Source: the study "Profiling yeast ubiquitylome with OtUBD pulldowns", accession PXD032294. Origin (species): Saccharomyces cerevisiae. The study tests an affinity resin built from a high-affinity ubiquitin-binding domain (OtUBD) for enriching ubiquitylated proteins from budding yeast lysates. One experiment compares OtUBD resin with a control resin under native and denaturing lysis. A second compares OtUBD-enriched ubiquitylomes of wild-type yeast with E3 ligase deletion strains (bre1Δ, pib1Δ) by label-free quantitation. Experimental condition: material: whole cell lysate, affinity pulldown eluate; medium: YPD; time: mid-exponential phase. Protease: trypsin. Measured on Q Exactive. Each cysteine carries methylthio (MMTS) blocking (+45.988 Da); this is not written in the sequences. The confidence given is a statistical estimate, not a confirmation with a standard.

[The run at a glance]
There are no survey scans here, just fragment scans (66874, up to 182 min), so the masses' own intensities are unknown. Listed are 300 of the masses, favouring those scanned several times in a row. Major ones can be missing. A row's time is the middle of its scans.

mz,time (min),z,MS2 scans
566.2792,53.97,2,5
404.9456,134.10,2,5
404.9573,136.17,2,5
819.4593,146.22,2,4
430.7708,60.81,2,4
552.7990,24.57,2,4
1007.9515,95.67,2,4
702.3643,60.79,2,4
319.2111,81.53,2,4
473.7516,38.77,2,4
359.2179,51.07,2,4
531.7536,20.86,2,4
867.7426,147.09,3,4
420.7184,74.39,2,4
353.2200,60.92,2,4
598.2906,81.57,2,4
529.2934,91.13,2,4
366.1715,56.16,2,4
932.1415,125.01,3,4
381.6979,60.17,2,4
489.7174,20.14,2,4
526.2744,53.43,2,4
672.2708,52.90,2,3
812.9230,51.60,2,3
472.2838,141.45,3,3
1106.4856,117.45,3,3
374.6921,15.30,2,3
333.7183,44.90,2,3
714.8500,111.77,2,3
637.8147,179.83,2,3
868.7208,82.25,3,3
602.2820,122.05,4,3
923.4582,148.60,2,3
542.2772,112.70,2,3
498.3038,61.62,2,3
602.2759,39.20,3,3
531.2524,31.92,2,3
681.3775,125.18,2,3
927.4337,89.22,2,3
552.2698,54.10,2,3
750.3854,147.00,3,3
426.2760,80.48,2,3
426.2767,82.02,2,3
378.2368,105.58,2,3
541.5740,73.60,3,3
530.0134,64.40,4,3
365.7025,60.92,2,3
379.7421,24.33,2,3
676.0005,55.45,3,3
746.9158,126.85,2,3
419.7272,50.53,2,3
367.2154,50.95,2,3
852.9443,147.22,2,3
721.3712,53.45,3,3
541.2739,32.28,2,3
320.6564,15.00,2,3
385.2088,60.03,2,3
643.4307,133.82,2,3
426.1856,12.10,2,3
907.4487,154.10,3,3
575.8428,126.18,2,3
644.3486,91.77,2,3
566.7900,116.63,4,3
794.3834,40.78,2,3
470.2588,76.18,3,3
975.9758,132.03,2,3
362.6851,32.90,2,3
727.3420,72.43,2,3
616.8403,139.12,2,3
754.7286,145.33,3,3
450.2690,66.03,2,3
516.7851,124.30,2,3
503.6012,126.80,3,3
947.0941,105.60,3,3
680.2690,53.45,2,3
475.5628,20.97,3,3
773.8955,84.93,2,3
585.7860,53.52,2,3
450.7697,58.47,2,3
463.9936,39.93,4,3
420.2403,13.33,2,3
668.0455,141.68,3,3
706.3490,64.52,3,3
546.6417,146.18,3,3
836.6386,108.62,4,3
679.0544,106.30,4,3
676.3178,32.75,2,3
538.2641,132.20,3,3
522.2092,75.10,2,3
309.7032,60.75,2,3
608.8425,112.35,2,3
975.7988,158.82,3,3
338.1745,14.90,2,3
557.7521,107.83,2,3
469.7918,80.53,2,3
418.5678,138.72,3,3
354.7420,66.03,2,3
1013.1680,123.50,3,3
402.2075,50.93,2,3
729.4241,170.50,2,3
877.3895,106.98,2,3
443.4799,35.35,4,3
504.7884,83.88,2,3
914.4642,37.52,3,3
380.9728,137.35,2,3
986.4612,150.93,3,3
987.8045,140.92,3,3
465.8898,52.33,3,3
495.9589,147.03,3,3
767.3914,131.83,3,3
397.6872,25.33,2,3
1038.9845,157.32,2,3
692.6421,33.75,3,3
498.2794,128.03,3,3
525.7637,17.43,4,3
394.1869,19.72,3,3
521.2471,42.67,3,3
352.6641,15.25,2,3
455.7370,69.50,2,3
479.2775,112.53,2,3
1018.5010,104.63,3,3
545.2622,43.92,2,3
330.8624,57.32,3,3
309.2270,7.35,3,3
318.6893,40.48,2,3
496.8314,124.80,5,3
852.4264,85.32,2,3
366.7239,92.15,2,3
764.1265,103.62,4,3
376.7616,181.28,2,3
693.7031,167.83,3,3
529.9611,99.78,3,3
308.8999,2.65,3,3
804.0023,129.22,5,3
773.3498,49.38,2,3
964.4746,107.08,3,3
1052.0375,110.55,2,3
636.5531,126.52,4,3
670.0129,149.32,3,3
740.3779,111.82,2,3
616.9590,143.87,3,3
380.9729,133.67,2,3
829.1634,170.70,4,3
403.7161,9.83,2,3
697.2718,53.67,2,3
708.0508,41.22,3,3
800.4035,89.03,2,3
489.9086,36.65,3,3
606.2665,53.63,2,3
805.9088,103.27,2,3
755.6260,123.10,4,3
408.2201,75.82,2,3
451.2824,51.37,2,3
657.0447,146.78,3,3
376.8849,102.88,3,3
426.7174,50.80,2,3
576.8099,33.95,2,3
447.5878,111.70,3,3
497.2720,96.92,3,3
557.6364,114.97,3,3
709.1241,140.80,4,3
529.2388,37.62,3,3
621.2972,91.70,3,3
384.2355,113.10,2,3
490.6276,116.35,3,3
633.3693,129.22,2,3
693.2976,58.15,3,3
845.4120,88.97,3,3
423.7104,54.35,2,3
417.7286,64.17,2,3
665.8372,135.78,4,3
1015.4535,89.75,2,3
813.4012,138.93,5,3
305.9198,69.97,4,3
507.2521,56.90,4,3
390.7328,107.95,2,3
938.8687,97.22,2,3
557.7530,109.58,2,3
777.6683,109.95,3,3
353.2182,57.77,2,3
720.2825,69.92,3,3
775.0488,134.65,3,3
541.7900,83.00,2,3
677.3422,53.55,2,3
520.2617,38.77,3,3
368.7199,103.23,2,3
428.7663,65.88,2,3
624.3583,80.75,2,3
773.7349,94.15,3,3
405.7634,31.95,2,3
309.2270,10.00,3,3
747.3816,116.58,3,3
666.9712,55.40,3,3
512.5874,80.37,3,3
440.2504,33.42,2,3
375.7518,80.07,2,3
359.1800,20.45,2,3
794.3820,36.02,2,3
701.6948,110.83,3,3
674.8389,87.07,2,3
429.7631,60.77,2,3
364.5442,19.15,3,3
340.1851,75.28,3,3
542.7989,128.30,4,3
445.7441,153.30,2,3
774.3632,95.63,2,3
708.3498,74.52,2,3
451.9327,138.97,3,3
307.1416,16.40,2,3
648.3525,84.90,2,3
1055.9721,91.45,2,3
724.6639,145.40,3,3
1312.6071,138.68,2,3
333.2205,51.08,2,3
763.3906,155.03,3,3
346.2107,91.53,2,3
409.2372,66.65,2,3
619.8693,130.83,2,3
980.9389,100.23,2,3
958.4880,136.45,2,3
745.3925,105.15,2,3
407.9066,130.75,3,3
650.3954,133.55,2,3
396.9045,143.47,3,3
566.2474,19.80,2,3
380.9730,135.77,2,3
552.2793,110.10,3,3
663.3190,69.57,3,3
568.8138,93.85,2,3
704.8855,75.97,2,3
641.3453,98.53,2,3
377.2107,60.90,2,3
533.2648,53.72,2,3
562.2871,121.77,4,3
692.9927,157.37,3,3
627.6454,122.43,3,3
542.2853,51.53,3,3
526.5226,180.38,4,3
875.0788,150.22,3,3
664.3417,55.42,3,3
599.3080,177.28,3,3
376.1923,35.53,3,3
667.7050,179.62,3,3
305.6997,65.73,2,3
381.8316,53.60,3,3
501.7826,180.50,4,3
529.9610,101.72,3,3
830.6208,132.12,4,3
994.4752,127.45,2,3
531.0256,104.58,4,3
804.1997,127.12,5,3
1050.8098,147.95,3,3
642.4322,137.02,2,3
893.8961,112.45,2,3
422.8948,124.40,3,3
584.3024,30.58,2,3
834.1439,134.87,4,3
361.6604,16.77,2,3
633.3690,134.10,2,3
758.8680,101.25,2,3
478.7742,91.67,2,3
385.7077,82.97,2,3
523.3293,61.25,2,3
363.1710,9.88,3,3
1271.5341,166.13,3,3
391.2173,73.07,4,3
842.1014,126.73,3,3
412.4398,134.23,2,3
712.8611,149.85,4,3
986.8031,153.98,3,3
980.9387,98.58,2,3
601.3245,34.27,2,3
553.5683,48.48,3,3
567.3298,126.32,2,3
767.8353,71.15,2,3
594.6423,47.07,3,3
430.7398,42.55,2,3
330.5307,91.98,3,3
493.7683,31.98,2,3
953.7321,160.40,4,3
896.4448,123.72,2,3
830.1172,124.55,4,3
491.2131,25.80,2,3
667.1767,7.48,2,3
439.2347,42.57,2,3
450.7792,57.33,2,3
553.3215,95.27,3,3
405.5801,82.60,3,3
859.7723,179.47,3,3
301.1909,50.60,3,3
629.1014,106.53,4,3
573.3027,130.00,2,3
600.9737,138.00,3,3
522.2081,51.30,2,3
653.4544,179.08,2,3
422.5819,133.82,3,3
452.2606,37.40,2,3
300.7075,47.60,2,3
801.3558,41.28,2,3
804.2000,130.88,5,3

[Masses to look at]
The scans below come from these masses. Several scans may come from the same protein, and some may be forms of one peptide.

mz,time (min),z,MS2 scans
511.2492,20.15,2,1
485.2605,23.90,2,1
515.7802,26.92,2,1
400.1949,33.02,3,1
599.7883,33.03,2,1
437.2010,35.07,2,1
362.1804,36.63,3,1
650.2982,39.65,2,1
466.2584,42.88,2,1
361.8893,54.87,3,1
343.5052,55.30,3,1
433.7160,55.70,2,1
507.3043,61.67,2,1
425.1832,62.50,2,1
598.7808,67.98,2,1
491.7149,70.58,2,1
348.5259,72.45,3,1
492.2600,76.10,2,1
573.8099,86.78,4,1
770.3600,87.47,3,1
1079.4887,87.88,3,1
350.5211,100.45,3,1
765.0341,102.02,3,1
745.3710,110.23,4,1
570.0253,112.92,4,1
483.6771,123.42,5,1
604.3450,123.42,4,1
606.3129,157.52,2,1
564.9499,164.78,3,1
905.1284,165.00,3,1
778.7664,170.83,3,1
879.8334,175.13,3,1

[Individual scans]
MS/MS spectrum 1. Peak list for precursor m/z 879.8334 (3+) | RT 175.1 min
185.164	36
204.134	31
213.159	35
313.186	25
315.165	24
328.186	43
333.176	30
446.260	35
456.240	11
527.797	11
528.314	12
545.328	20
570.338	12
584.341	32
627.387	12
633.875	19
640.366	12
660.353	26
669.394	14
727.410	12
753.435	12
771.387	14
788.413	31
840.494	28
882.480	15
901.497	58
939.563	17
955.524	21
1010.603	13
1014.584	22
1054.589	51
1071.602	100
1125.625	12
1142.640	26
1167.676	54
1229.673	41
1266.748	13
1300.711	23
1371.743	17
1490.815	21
Best match: VLDPSKPFLGLVAASAGILQDVIEGK
Est. probability: 99%
Protein: CTP synthase 1 (URA7, P28274)
What each peak is: 185.164 is a2, 204.134 is y2, 213.159 is b2, 313.186 is int(PSK), 315.165 is y3-H2O, 328.186 is b3, 333.176 is y3, 446.260 is y4, 527.797 is b10²⁺, 528.314 is int(PFLGL), 545.328 is y5, 584.341 is b11²⁺, 627.387 is int(PFLGLV), 633.875 is b12²⁺, 640.366 is b6, 660.353 is y6, 669.394 is b13²⁺, 771.387 is y7-NH3, 788.413 is y7, 901.497 is y8, 1014.584 is y9, 1054.589 is b10, 1071.602 is y10, 1142.640 is y11, 1167.676 is b11, 1229.673 is y12, 1266.748 is b12, 1300.711 is y13, 1371.743 is y14

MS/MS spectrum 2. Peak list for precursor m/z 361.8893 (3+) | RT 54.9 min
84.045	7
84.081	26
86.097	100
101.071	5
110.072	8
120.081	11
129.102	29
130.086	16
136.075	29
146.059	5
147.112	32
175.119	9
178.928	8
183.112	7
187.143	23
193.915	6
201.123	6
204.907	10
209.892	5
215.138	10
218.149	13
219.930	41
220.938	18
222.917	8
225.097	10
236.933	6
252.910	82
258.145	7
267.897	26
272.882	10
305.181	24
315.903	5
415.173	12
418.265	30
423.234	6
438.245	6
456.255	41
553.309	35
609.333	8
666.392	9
Best match: LRADPIISAK
Est. probability: 99%
Protein: Protein TOM71 (TOM71, P38825)
What each peak is: 84.081 is Imm-K-NH3, 86.097 is Imm-L/I, 129.102 is y1-H2O, 130.086 is y1-NH3, 147.112 is y1, 201.123 is y2-NH3, 218.149 is y2, 305.181 is y3, 418.265 is y4, 438.245 is b4-H2O, 456.255 is b4, 553.309 is b5, 666.392 is b6

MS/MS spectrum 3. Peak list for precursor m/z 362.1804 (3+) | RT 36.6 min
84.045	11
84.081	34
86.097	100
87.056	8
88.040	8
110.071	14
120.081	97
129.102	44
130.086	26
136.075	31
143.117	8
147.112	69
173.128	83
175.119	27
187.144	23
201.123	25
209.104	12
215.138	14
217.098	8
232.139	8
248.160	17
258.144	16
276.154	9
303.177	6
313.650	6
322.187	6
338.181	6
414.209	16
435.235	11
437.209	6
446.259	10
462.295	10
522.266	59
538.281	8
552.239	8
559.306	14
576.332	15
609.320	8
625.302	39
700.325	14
Best match: AHLDDSGIEK
Est. probability: 99%
Protein: Bud site selection protein 3 (BUD3, P25558)
What each peak is: 84.045 is Imm-E-H2O, 84.081 is Imm-K-NH3, 86.097 is Imm-L/I, 88.040 is Imm-D, 110.071 is Imm-H, 129.102 is y1-H2O, 130.086 is y1-NH3, 147.112 is y1, 209.104 is b2, 258.144 is y2-H2O, 276.154 is y2, 322.187 is b3, 437.209 is b4, 446.259 is y4, 552.239 is b5

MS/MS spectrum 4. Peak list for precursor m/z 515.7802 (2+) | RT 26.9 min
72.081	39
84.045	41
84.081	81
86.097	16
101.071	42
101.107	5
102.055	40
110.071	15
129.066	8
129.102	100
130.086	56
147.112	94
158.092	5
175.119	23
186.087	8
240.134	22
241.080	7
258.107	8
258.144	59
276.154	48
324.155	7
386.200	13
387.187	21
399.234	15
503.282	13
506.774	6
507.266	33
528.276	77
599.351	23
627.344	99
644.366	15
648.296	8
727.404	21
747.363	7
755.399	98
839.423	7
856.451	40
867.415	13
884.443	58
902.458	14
Best match: RLEEVQEK
Est. probability: 99%
Protein: Protein TOM71 (TOM71, P38825)
What each peak is: 72.081 is Imm-V, 84.045 is Imm-E-H2O, 84.081 is Imm-K-NH3, 86.097 is Imm-L/I, 101.071 is Imm-Q, 101.107 is Imm-K, 102.055 is Imm-E, 129.102 is y1-H2O, 130.086 is y1-NH3, 147.112 is y1, 258.107 is int(QE), 258.144 is y2-H2O, 276.154 is y2, 386.200 is y3-H2O, 387.187 is y3-NH3, 399.234 is b3, 503.282 is y4, 506.774 is precursor-H2O²⁺, 507.266 is precursor-NH3²⁺, 528.276 is b4, 599.351 is a5, 627.344 is b5, 727.404 is a6, 755.399 is b6, 856.451 is a7, 867.415 is b7-NH3, 884.443 is b7

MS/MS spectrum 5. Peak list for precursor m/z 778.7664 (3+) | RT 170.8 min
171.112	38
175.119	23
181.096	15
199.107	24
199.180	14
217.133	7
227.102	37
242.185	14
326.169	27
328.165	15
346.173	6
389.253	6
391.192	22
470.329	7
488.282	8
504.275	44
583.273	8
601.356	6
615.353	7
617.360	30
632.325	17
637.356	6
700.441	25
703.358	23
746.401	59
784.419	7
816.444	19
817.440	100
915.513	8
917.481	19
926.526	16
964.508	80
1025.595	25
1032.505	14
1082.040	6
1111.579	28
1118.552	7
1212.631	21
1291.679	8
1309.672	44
Best match: LKFPTLPEVPTFFAEILTDR
Est. probability: 99%
Protein: Protein TOM71 (TOM71, P38825)
What each peak is: 171.112 is int(PT-CO), 175.119 is y1, 181.096 is int(PT-H2O), 199.107 is int(PT), 227.102 is int(PE), 242.185 is b2, 326.169 is int(PEV), 328.165 is int(FPT-H2O), 346.173 is int(FPT), 389.253 is b3, 391.192 is y3, 504.275 is y4, 617.360 is y5, 637.356 is int(PTLPEV), 700.441 is b6, 746.401 is y6, 817.440 is y7, 926.526 is b8, 964.508 is y8, 1025.595 is b9, 1111.579 is y9, 1212.631 is y10, 1309.672 is y11

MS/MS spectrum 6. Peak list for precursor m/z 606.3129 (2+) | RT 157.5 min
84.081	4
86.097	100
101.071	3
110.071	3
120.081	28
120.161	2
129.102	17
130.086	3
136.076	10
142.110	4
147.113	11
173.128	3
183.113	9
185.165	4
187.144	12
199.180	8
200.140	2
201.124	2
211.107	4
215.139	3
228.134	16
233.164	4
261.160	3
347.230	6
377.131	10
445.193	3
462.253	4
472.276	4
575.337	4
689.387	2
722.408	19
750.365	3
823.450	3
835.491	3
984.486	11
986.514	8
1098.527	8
Best match: INCIFLDSLK
Est. probability: 99%
Protein: Bud site selection protein 3 (BUD3, P25558)
What each peak is: 84.081 is Imm-K-NH3, 86.097 is Imm-L/I, 120.081 is Imm-F, 129.102 is y1-H2O, 130.086 is y1-NH3, 147.113 is y1, 173.128 is int(SL-CO), 183.113 is int(SL-H2O), 200.140 is a2, 201.124 is int(SL), 211.107 is b2-NH3, 228.134 is b2, 233.164 is int(IF-CO), 261.160 is int(IF), 347.230 is y3, 377.131 is b3, 462.253 is y4, 575.337 is y5, 722.408 is y6, 750.365 is b6, 835.491 is y7, 984.486 is y8, 1098.527 is y9

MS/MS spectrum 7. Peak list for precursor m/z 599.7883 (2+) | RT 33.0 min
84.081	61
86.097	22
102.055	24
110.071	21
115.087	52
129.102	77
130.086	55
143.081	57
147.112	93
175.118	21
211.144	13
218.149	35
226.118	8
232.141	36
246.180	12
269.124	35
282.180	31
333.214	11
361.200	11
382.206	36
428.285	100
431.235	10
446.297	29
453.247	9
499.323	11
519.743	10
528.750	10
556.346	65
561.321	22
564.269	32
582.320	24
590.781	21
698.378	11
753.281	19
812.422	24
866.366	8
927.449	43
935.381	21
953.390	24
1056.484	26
Best match: AAEDNHDLSVK
Est. probability: 99%
Protein: Protein EFR3 (EFR3, Q03653)
What each peak is: 84.081 is Imm-K-NH3, 86.097 is Imm-L/I, 102.055 is Imm-E, 110.071 is Imm-H, 115.087 is a2, 129.102 is y1-H2O, 130.086 is y1-NH3, 143.081 is b2, 147.112 is y1, 246.180 is y2, 333.214 is y3, 428.285 is y4-H2O, 446.297 is y4, 519.743 is y9-H2O²⁺, 528.750 is y9²⁺, 561.321 is y5, 564.269 is y10²⁺, 590.781 is precursor-H2O²⁺, 698.378 is y6, 753.281 is b7, 812.422 is y7, 866.366 is b8, 927.449 is y8, 935.381 is b9-H2O, 953.390 is b9, 1056.484 is y9

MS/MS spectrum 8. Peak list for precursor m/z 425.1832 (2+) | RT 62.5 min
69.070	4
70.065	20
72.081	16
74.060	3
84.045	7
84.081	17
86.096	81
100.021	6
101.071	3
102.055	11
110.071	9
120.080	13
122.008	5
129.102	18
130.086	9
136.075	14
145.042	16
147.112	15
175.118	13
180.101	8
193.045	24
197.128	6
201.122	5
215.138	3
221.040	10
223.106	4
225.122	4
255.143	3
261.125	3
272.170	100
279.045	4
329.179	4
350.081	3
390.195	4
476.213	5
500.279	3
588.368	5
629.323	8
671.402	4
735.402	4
Best match: ACELDPR
Est. probability: 95%
Protein: Protein TOM71 (TOM71, P38825)
What each peak is: 70.065 is Imm-P, 84.045 is Imm-E-H2O, 86.096 is Imm-L/I, 102.055 is Imm-E, 175.118 is y1, 193.045 is a2, 221.040 is b2, 255.143 is y2-NH3, 272.170 is y2, 279.045 is int(CE), 350.081 is b3, 500.279 is y4, 629.323 is y5

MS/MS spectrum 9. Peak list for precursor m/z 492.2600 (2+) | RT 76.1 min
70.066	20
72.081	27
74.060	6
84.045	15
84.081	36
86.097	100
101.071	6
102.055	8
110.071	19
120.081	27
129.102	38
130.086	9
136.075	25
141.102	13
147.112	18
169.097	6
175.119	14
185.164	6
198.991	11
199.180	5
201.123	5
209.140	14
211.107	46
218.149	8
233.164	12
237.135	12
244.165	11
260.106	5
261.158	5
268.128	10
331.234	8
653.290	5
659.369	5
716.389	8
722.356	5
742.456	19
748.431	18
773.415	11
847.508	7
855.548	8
Best match: IN(-17.03)GGDNVLAK
Est. probability: 75%
Protein: Histidinol-phosphate aminotransferase (HIS5, P07172), if the peptide is right
What each peak is: 72.081 is Imm-V, 84.081 is Imm-K-NH3, 86.097 is Imm-L/I, 129.102 is y1-H2O, 130.086 is y1-NH3, 147.112 is y1, 201.123 is y2-NH3, 211.107 is b2, 218.149 is y2, 268.128 is b3, 331.234 is y3, 653.290 is b7, 659.369 is y6, 716.389 is y7, 773.415 is y8

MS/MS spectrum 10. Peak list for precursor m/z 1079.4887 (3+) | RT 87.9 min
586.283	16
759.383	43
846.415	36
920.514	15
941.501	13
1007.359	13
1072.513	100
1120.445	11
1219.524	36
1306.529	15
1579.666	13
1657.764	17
Best match: KGGNCGNESNIVSQGSPSSSNLPESPGTLDEK as its M+1 isotope
Est. probability: 90%
Protein: GTP-binding protein RHO4 (RHO4, Q00246)
What each peak is: 586.283 is int(PSSSNL), 759.383 is y7, 846.415 is y8, 1007.359 is b10, 1072.513 is y10, 1120.445 is b11, 1219.524 is b12, 1306.529 is b13, 1657.764 is y16

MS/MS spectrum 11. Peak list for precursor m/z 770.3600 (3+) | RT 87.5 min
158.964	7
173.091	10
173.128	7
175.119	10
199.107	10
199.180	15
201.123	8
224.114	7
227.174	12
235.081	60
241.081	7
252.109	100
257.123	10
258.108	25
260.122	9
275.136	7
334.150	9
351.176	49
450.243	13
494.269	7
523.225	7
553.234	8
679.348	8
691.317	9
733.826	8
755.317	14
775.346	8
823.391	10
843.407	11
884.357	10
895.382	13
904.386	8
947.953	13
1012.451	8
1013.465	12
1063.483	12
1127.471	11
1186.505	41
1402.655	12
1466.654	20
Best match: NHVVVFM(+15.99)PEIDKETMGGSM(+15.99)R
Est. probability: 90%
Could also be: NHVVVFM(+15.99)PEIDKETM(+15.99)GGSMR - 10%
Protein: CTP synthase 1 (URA7, P28274)
What each peak is for the leading candidate: 175.119 is y1, 224.114 is a2, 235.081 is b2-NH3, 252.109 is b2, 334.150 is b3-NH3, 351.176 is b3, 450.243 is b4, 523.225 is y5, 679.348 is b6-NH3, 691.317 is y7-CH4SO, 733.826 is y13²⁺, 755.317 is y7, 843.407 is b7, 884.357 is y8, 1012.451 is y9, 1063.483 is y10-CH4SO, 1127.471 is y10, 1402.655 is y13-CH4SO, 1466.654 is y13

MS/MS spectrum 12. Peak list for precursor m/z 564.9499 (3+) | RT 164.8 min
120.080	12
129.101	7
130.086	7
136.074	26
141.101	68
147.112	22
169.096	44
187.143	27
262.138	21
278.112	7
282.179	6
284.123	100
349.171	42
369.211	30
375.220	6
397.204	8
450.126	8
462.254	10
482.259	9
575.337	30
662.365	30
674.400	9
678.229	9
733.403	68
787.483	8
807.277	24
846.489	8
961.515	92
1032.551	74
Best match: HCYIDEVLVSILDK
Est. probability: 99%
Protein: Bud site selection protein 3 (BUD3, P25558)
What each peak is: 129.101 is y1-H2O, 130.086 is y1-NH3, 136.074 is Imm-Y, 147.112 is y1, 262.138 is y2, 375.220 is y3, 450.126 is b3, 575.337 is y5, 674.400 is y6, 678.229 is b5, 787.483 is y7, 807.277 is b6

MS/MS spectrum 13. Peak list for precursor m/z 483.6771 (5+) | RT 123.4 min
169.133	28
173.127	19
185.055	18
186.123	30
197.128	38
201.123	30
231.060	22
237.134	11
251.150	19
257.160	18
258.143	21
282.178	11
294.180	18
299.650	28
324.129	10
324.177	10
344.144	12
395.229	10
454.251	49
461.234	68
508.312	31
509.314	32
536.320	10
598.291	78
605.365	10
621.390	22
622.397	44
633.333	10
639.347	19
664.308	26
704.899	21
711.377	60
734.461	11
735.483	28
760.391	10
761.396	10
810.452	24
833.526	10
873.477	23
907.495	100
Best match: VGKENFALIHVSLVPVIHGEQK
Est. probability: 90%
Protein: CTP synthase 1 (URA7, P28274)
What each peak is: 169.133 is int(VP-CO), 173.127 is int(SL-CO), 186.123 is int(GK), 197.128 is int(VP), 201.123 is int(SL), 237.134 is int(HV), 251.150 is int(IH), 257.160 is y2-H2O, 258.143 is y2-NH3, 299.650 is y5²⁺, 324.129 is int(HGE), 454.251 is y8²⁺, 461.234 is y4, 598.291 is y5, 633.333 is int(PVIHGE), 639.347 is b12-H2O²⁺, 704.899 is b13²⁺, 711.377 is y6, 810.452 is y7, 907.495 is y8

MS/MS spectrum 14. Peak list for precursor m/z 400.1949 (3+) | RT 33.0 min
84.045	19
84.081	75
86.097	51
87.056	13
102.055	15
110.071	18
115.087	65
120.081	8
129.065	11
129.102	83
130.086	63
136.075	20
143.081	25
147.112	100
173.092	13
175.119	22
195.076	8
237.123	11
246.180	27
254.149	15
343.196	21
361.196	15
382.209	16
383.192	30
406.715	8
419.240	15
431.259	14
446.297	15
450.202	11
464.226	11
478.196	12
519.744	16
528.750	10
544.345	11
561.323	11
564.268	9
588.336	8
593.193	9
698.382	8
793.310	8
Same neutral mass as scan 7, at another charge and at about the same time. The peaks in common include that scan's b2, y1, y2, y4, y5, y6, y9²⁺ and y10²⁺.
Best match: AAEDNHDLSVK
Est. probability: 99%
Protein: Protein EFR3 (EFR3, Q03653)
What each peak is: 84.045 is Imm-E-H2O, 84.081 is Imm-K-NH3, 86.097 is Imm-L/I, 87.056 is Imm-N, 102.055 is Imm-E, 110.071 is Imm-H, 115.087 is a2, 129.102 is y1-H2O, 130.086 is y1-NH3, 143.081 is b2, 147.112 is y1, 246.180 is y2, 406.715 is y7²⁺, 446.297 is y4, 464.226 is y8²⁺, 519.744 is y9-H2O²⁺, 528.750 is y9²⁺, 561.323 is y5, 564.268 is y10²⁺, 698.382 is y6

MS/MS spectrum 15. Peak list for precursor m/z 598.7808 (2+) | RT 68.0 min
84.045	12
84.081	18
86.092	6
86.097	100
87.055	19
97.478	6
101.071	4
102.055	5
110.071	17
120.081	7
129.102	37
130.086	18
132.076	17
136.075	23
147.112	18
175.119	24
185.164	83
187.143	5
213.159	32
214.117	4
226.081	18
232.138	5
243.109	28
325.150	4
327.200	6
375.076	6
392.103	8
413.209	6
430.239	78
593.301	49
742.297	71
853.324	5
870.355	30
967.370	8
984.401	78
Best match: LVNQCYPTGR
Est. probability: 99%
Protein: Protein EFR3 (EFR3, Q03653)
What each peak is: 84.045 is Imm-Q-NH3, 86.097 is Imm-L/I, 87.055 is Imm-N, 101.071 is Imm-Q, 136.075 is Imm-Y, 175.119 is y1, 185.164 is a2, 213.159 is b2, 214.117 is int(VN), 232.138 is y2, 243.109 is int(NQ), 327.200 is b3, 392.103 is int(NQC), 413.209 is y4-NH3, 430.239 is y4, 593.301 is y5, 742.297 is y6, 853.324 is y7-NH3, 870.355 is y7, 967.370 is y8-NH3, 984.401 is y8

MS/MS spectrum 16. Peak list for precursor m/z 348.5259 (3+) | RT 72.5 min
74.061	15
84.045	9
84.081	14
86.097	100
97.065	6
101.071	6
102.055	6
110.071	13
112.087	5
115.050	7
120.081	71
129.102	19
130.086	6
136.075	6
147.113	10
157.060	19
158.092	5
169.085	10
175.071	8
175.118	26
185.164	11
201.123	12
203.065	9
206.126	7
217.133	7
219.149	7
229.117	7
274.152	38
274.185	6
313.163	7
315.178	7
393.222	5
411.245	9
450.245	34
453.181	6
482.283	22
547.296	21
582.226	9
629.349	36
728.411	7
Best match: SDLVFAHVR
Est. probability: 99%
Protein: Probable glutamine amidotransferase DUG3 (DUG3, P53871)
What each peak is: 86.097 is Imm-L/I, 110.071 is Imm-H, 112.087 is Imm-R-NH3, 120.081 is Imm-F, 158.092 is y1-NH3, 175.071 is a2, 175.118 is y1, 201.123 is int(DL-CO), 203.065 is b2, 206.126 is y3²⁺, 229.117 is int(DL), 274.185 is y2, 315.178 is y5²⁺, 411.245 is y3, 482.283 is y4, 629.349 is y5, 728.411 is y6

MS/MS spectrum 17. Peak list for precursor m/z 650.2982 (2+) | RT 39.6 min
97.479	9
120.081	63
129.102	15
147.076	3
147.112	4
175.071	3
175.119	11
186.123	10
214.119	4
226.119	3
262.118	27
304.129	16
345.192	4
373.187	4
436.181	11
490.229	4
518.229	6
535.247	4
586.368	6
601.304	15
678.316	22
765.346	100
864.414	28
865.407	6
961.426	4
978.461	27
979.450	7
Best match: SSFNVSSNNTSR
Est. probability: 99%
Protein: Transcriptional regulatory protein DOT6 (DOT6, P40059)
What each peak is: 120.081 is Imm-F, 147.076 is a2, 175.071 is b2, 175.119 is y1, 186.123 is int(NV-CO), 214.119 is int(NV), 262.118 is int(FN), 304.129 is b3-H2O, 436.181 is b4, 535.247 is b5, 678.316 is y6, 765.346 is y7, 864.414 is y8, 961.426 is y9-NH3, 978.461 is y9

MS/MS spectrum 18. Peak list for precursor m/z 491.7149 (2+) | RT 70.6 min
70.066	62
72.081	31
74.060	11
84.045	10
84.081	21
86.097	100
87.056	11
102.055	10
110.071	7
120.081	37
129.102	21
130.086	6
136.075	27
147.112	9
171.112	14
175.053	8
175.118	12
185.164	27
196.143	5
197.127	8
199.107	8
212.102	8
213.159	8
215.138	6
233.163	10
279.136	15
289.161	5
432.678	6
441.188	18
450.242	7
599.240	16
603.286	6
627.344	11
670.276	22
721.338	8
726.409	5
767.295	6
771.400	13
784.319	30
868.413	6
Best match: TPNACQFR
Est. probability: 99%
Protein: Transcriptional regulatory protein DOT6 (DOT6, P40059) (or a close relative)
What each peak is: 70.066 is Imm-P, 74.060 is a1, 84.045 is Imm-Q-NH3, 87.056 is Imm-N, 120.081 is Imm-F, 171.112 is a2, 175.118 is y1, 199.107 is b2, 432.678 is y7-NH3²⁺, 441.188 is y7²⁺, 450.242 is y3, 599.240 is y4, 670.276 is y5, 767.295 is y6-NH3, 784.319 is y6

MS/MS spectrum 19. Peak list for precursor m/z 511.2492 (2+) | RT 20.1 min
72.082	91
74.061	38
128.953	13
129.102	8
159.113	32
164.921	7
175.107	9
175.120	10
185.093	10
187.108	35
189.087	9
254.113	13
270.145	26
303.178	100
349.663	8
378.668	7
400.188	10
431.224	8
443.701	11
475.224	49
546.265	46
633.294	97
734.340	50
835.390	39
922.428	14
Best match: VSTTSAGDQR
Est. probability: 99%
Protein: Bud site selection protein 3 (BUD3, P25558)
What each peak is: 72.082 is Imm-V, 74.061 is Imm-T, 159.113 is a2, 175.120 is y1, 187.108 is b2, 189.087 is int(ST), 270.145 is b3-H2O, 303.178 is y2, 400.188 is y3-H2O, 475.224 is y4, 546.265 is y5, 633.294 is y6, 734.340 is y7, 835.390 is y8, 922.428 is y9

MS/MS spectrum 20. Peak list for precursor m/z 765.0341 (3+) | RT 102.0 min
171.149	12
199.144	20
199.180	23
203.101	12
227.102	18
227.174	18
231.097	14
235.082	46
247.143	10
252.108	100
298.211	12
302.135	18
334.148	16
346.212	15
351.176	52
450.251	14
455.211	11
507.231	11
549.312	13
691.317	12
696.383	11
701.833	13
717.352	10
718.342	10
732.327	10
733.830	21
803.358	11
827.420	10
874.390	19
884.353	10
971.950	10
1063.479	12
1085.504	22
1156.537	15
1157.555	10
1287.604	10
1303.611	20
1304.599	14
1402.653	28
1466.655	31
Compared with scan 11, this peptide measures about 15.98 Da lighter. Shared peaks include that scan's b2, b3, y8, y13 and y13²⁺. Shifted by that mass: scan 11's b7 to 827.420.
Best match: NHVVVFMPEIDKETM(+15.99)GGSMR
Est. probability: 90%
Protein: CTP synthase 1 (URA7, P28274)
What each peak is: 171.149 is int(VV-CO), 199.144 is int(VV), 203.101 is int(ET-CO), 227.102 is int(PE), 231.097 is int(ET), 235.082 is b2-NH3, 247.143 is int(VF), 252.108 is b2, 298.211 is int(VVV), 334.148 is b3-NH3, 346.212 is int(VVF), 351.176 is b3, 455.211 is int(PEID), 507.231 is y5, 549.312 is b5, 691.317 is y7-CH4SO, 696.383 is b6, 701.833 is y13-CH4SO²⁺, 733.830 is y13²⁺, 827.420 is b7, 884.353 is y8, 971.950 is y17²⁺, 1063.479 is y10-CH4SO, 1402.653 is y13-CH4SO, 1466.655 is y13

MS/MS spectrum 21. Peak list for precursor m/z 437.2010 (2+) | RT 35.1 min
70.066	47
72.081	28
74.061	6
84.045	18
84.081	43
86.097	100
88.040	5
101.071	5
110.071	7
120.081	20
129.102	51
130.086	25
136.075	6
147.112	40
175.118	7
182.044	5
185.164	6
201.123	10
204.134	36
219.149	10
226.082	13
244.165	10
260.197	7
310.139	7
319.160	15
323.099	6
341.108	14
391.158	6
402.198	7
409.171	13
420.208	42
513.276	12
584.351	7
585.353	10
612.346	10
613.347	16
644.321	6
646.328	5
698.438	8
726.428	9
Best match: (-17.03)-QNDITDGK
Est. probability: 99%
Protein: Small ribosomal subunit protein uS13A (RPS18A, P0CX55)
What each peak is: 74.061 is Imm-T, 84.045 is a1, 84.081 is Imm-K-NH3, 86.097 is Imm-L/I, 88.040 is Imm-D, 101.071 is Imm-Q, 129.102 is y1-H2O, 130.086 is y1-NH3, 147.112 is y1, 204.134 is y2, 226.082 is b2, 319.160 is y3, 323.099 is b3-H2O, 341.108 is b3, 402.198 is y4-H2O, 420.208 is y4

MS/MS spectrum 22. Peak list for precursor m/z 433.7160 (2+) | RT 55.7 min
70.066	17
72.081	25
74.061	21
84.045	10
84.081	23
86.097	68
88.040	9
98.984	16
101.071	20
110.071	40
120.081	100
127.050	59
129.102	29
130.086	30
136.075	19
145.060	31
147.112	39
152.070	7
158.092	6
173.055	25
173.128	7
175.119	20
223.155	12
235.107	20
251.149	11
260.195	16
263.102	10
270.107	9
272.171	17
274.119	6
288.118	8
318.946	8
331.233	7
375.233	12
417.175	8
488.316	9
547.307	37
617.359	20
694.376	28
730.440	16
Best match: GDFDTAIK
Est. probability: 99%
Protein: Protein TOM71 (TOM71, P38825)
What each peak is: 74.061 is Imm-T, 84.081 is Imm-K-NH3, 86.097 is Imm-L/I, 88.040 is Imm-D, 120.081 is Imm-F, 129.102 is y1-H2O, 130.086 is y1-NH3, 145.060 is a2, 147.112 is y1, 173.055 is b2, 235.107 is int(DF-CO), 260.195 is y2, 263.102 is int(DF), 270.107 is int(DTA-H2O), 288.118 is int(DTA), 331.233 is y3, 547.307 is y5, 694.376 is y6

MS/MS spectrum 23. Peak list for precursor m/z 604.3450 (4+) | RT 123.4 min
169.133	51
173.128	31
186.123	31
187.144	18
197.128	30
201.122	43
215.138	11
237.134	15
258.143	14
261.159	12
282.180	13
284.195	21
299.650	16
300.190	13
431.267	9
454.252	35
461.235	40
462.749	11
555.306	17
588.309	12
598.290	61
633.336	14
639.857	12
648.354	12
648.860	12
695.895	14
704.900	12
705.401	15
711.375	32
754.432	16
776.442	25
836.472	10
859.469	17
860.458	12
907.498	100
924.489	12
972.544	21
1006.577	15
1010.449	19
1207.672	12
The same neutral mass as scan 13, in a different charge state and at about the same time. Recurring here: scan 13's b13²⁺, y4, y5, y5²⁺, y6, y8 and y8²⁺.
Best match: VGKENFALIHVSLVPVIHGEQK
Est. probability: 90%
Protein: CTP synthase 1 (URA7, P28274)
What each peak is: 169.133 is int(VP-CO), 173.128 is int(SL-CO), 186.123 is int(GK), 197.128 is int(VP), 201.122 is int(SL), 237.134 is int(HV), 258.143 is y2-NH3, 282.180 is int(VSL-H2O), 299.650 is y5²⁺, 300.190 is int(VSL), 454.252 is y8²⁺, 461.235 is y4, 555.306 is b10²⁺, 598.290 is y5, 633.336 is int(PVIHGE), 648.354 is b12²⁺, 648.860 is b12²⁺ iso1, 695.895 is b13-H2O²⁺, 704.900 is b13²⁺, 705.401 is b13²⁺ iso1, 711.375 is y6, 754.432 is b14²⁺, 859.469 is b8, 907.498 is y8, 972.544 is b9, 1006.577 is y9, 1207.672 is precursor²⁺

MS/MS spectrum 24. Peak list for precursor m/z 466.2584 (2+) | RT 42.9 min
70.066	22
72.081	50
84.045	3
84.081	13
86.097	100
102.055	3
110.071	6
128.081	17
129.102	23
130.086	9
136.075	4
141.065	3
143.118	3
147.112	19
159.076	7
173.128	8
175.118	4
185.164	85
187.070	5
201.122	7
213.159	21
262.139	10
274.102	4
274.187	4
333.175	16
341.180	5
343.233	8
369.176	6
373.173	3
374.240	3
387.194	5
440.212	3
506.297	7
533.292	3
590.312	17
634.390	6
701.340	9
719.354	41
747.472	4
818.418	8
Best match: LVEGSIADK
Est. probability: 99%
Protein: Protein HMF1 (HMF1, P40037)
What each peak is: 72.081 is Imm-V, 84.045 is Imm-E-H2O, 84.081 is Imm-K-NH3, 86.097 is Imm-L/I, 102.055 is Imm-E, 129.102 is y1-H2O, 130.086 is y1-NH3, 147.112 is y1, 159.076 is int(EG-CO), 173.128 is int(SI-CO), 185.164 is a2, 187.070 is int(EG), 201.122 is int(SI), 213.159 is b2, 262.139 is y2, 274.102 is int(EGS), 333.175 is y3, 373.173 is int(VEGS), 533.292 is y5, 590.312 is y6, 701.340 is y7-H2O, 719.354 is y7, 818.418 is y8

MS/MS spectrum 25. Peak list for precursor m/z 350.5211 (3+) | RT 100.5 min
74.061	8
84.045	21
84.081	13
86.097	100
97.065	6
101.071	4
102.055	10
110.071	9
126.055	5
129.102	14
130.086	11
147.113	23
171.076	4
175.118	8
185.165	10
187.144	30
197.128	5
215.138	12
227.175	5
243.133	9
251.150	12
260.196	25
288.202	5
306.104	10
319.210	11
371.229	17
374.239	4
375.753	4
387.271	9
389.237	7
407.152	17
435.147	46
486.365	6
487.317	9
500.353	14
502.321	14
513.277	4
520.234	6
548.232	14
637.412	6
Best match: RCEILELK
Est. probability: 99%
Protein: CTP synthase 1 (URA7, P28274)
What each peak is: 74.061 is y1²⁺, 84.045 is Imm-E-H2O, 84.081 is Imm-K-NH3, 86.097 is Imm-L/I, 102.055 is Imm-E, 129.102 is y1-H2O, 130.086 is y1-NH3, 147.113 is y1, 215.138 is int(EI-CO), 227.175 is int(IL), 243.133 is int(EI), 260.196 is y2, 306.104 is b2, 371.229 is y3-H2O, 389.237 is y3, 407.152 is a3, 435.147 is b3, 502.321 is y4, 520.234 is a4, 548.232 is b4

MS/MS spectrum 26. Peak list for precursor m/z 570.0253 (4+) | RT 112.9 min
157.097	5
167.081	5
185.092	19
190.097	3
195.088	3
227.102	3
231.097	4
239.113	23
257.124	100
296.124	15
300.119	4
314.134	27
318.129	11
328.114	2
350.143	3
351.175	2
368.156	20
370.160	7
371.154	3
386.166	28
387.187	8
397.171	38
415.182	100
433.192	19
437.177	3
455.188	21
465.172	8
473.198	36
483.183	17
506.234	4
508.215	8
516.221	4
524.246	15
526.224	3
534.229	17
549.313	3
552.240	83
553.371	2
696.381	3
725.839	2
Compared with scan 20, the neutral mass is about 16.01 Da lighter. The peaks in common include that scan's b3, b5 and b6. Moved by the same mass, divided by the ion's charge: scan 20's y13²⁺ to 725.839.
Best match: NHVVVFMPEIDKETMGGSMR
Est. probability: 90%
Protein: CTP synthase 1 (URA7, P28274)
What each peak is: 351.175 is b3, 370.160 is y7²⁺, 433.192 is y4-NH3, 549.313 is b5, 696.381 is b6, 725.839 is y13²⁺

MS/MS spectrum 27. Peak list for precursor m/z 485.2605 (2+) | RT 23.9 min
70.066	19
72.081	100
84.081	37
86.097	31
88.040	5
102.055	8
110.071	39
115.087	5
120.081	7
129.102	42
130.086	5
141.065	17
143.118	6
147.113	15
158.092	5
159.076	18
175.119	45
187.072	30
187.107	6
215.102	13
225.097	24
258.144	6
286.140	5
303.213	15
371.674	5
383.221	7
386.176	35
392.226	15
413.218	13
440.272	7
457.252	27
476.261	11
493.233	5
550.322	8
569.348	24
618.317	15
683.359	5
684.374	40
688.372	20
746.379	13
Best match: ADVDLH(+15.99)KR
Est. probability: 40%
Protein: Small ribosomal subunit protein uS13A (RPS18A, P0CX55), if the peptide is right
What each peak is: 72.081 is Imm-V, 84.081 is Imm-K-NH3, 86.097 is Imm-L/I, 88.040 is Imm-D, 110.071 is Imm-H, 158.092 is y1-NH3, 159.076 is a2, 175.119 is y1, 187.072 is b2, 187.107 is int(DV-CO), 215.102 is int(DV), 258.144 is a3, 286.140 is b3, 303.213 is y2, 383.221 is y6-H2O²⁺, 392.226 is y6²⁺, 476.261 is precursor-H2O²⁺, 569.348 is y4, 684.374 is y5

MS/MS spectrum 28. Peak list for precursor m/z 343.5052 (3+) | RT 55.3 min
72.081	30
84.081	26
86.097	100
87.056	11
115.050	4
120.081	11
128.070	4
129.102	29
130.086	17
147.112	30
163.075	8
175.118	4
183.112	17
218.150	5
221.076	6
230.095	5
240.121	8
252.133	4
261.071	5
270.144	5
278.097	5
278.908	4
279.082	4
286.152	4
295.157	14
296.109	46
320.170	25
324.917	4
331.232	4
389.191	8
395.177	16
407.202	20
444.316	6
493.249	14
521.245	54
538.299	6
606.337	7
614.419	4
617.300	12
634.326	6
Best match: RYSNLVCK
Est. probability: 99%
Protein: Small ribosomal subunit protein uS13A (RPS18A, P0CX55)
What each peak is: 72.081 is Imm-V, 84.081 is Imm-K-NH3, 86.097 is Imm-L/I, 87.056 is Imm-N, 129.102 is y1-H2O, 130.086 is y1-NH3, 147.112 is y1, 278.097 is y2-H2O, 279.082 is y2-NH3, 296.109 is y2, 320.170 is b2, 389.191 is b3-H2O, 395.177 is y3, 407.202 is b3, 493.249 is a4, 521.245 is b4, 606.337 is a5, 617.300 is b5-NH3, 634.326 is b5

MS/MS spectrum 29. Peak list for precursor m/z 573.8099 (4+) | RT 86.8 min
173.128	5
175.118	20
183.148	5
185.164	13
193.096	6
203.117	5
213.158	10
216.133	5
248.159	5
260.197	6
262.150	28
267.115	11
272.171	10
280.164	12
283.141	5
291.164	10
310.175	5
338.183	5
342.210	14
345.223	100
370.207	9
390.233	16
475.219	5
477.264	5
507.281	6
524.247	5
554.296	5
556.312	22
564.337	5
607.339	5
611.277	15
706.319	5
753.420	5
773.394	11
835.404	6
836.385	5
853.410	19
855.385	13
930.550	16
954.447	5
Best match: LSHLLTRPAHSIINQSFDSR
Est. probability: 90%
Protein: Probable glutamine amidotransferase DUG3 (DUG3, P53871)
What each peak is: 173.128 is a2, 175.118 is y1, 262.150 is y2, 338.183 is b3, 475.219 is y8-NH3²⁺, 524.247 is y4, 607.339 is b11²⁺, 611.277 is y5

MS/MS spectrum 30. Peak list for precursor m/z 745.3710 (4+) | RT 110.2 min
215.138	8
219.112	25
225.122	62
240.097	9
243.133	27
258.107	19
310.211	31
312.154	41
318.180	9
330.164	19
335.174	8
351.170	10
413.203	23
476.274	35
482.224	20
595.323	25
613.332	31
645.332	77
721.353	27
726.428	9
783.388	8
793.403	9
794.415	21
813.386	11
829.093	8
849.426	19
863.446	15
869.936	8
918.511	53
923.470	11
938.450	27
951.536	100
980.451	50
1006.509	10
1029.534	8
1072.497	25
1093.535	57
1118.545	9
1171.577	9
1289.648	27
Best match: (+42.01)-SISTSLNSASIHLSSM(+15.99)DTHPQLHSLTR
Est. probability: 90%
Protein: Transcriptional regulatory protein DOT6 (DOT6, P40059)
What each peak is: 215.138 is a2, 225.122 is b2-H2O, 243.133 is b2, 312.154 is b3-H2O, 330.164 is b3, 413.203 is b4-H2O, 476.274 is y4, 595.323 is y10²⁺, 613.332 is y5, 726.428 is y6, 783.388 is y21³⁺, 813.386 is y14²⁺, 869.936 is y15²⁺, 938.450 is y16²⁺, 951.536 is y8

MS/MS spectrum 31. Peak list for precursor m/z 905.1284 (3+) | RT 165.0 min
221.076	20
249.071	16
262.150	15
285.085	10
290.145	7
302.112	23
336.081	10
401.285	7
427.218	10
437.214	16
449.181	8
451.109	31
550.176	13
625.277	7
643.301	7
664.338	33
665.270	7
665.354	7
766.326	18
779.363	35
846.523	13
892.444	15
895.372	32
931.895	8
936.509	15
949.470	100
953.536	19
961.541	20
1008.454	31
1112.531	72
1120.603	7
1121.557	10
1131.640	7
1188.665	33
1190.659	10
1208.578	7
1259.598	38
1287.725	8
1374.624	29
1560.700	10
Best match: ELTALDYVDDQYVGGLDANFLLIR
Est. probability: 90%
Protein: Histidinol-phosphate aminotransferase (HIS5, P07172)
What each peak is: 401.285 is y3, 846.523 is y7, 961.541 is y8, 1131.640 is y10, 1188.665 is y11, 1287.725 is y12

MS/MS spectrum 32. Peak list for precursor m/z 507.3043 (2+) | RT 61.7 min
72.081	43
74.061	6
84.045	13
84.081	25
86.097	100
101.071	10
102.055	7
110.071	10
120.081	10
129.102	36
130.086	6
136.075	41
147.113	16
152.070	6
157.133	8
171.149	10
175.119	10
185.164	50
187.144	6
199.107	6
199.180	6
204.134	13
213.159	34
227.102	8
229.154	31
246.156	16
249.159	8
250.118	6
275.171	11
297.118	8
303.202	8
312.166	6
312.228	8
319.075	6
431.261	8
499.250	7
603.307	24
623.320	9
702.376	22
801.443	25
Best match: IVVVGDGAVGK
Est. probability: 99%
Protein: GTP-binding protein RHO4 (RHO4, Q00246)
What each peak is: 72.081 is Imm-V, 84.081 is Imm-K-NH3, 86.097 is Imm-L/I, 129.102 is y1-H2O, 130.086 is y1-NH3, 147.113 is y1, 185.164 is a2, 204.134 is y2, 213.159 is b2, 303.202 is y3, 312.228 is b3, 431.261 is y5, 603.307 is y7, 702.376 is y8, 801.443 is y9

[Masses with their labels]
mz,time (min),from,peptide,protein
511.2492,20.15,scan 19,VSTTSAGDQR,BUD3
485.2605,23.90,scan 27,ADVDLH(+15.99)KR (only a guess),"RPS18A, if the peptide is right"
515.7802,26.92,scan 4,RLEEVQEK,TOM71
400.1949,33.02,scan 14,AAEDNHDLSVK,EFR3
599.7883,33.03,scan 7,AAEDNHDLSVK,EFR3
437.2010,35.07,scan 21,(-17.03)-QNDITDGK,RPS18A
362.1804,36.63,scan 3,AHLDDSGIEK,BUD3
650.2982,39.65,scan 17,SSFNVSSNNTSR,DOT6
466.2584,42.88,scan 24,LVEGSIADK,HMF1
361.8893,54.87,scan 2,LRADPIISAK,TOM71
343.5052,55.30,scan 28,RYSNLVCK,RPS18A
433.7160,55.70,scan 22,GDFDTAIK,TOM71
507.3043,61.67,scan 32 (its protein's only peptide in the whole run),IVVVGDGAVGK,RHO4 (rests on one peptide)
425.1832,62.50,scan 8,ACELDPR,TOM71
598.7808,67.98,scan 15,LVNQCYPTGR,EFR3
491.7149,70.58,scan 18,TPNACQFR,DOT6 (or a close relative)
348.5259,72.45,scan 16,SDLVFAHVR,DUG3
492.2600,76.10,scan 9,IN(-17.03)GGDNVLAK (uncertain),"HIS5, if the peptide is right"
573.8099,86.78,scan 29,LSHLLTRPAHSIINQSFDSR,DUG3
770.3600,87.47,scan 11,NHVVVFM(+15.99)PEIDKETMGGSM(+15.99)R (site uncertain),URA7
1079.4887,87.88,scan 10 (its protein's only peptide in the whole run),KGGNCGNESNIVSQGSPSSSNLPESPGTLDEK as its M+1 isotope,RHO4 (rests on one peptide)
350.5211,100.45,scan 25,RCEILELK,URA7
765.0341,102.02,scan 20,NHVVVFMPEIDKETM(+15.99)GGSMR,URA7
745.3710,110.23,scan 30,(+42.01)-SISTSLNSASIHLSSM(+15.99)DTHPQLHSLTR,DOT6
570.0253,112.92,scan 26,NHVVVFMPEIDKETMGGSMR,URA7
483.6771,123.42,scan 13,VGKENFALIHVSLVPVIHGEQK,URA7
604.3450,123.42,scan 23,VGKENFALIHVSLVPVIHGEQK,URA7
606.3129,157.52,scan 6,INCIFLDSLK,BUD3
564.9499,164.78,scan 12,HCYIDEVLVSILDK,BUD3
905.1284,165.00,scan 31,ELTALDYVDDQYVGGLDANFLLIR,HIS5
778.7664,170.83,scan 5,LKFPTLPEVPTFFAEILTDR,TOM71
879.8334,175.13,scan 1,VLDPSKPFLGLVAASAGILQDVIEGK,URA7

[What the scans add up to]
- Scans 1, 11, 13, 20, 23, 25 and 26: 4 peptides of CTP synthase 1 (URA7, P28274). These scans cover residues 170-191, 437-456, 517-524 and 542-567 of its 579 residues.
- Scans 2, 4, 5, 8 and 22: 5 peptides of Protein TOM71 (TOM71, P38825). These scans cover residues 474-501, 508-515, 556-562 and 616-625 of its 639 residues.
- Scans 3, 6, 12 and 19: 4 peptides of Bud site selection protein 3 (BUD3, P25558). These scans cover residues 322-331, 556-569, 1049-1058 and 1307-1316 of its 1636 residues.
- Scans 7, 14 and 15: 2 peptides of Protein EFR3 (EFR3, Q03653). These scans cover residues 16-25 and 239-249 of its 782 residues.
- Scans 10 and 32: 2 peptides of GTP-binding protein RHO4 (RHO4, Q00246). These scans cover residues 9-40 and 75-85 of its 291 residues.
- Scans 16 and 29: 2 peptides of Probable glutamine amidotransferase DUG3 (DUG3, P53871). These scans cover residues 15-34 and 88-96 of its 357 residues.
- Scans 17, 18 and 30: 3 peptides of Transcriptional regulatory protein DOT6 (DOT6, P40059). These scans cover residues 2-28, 105-112 and 321-332 of its 670 residues. 1 of the peptides could also come from a close relative.
- Scans 21 and 28: 2 peptides of Small ribosomal subunit protein uS13A (RPS18A, P0CX55). These scans cover residues 41-48 and 89-96 of its 146 residues. Scan 27 may belong here too.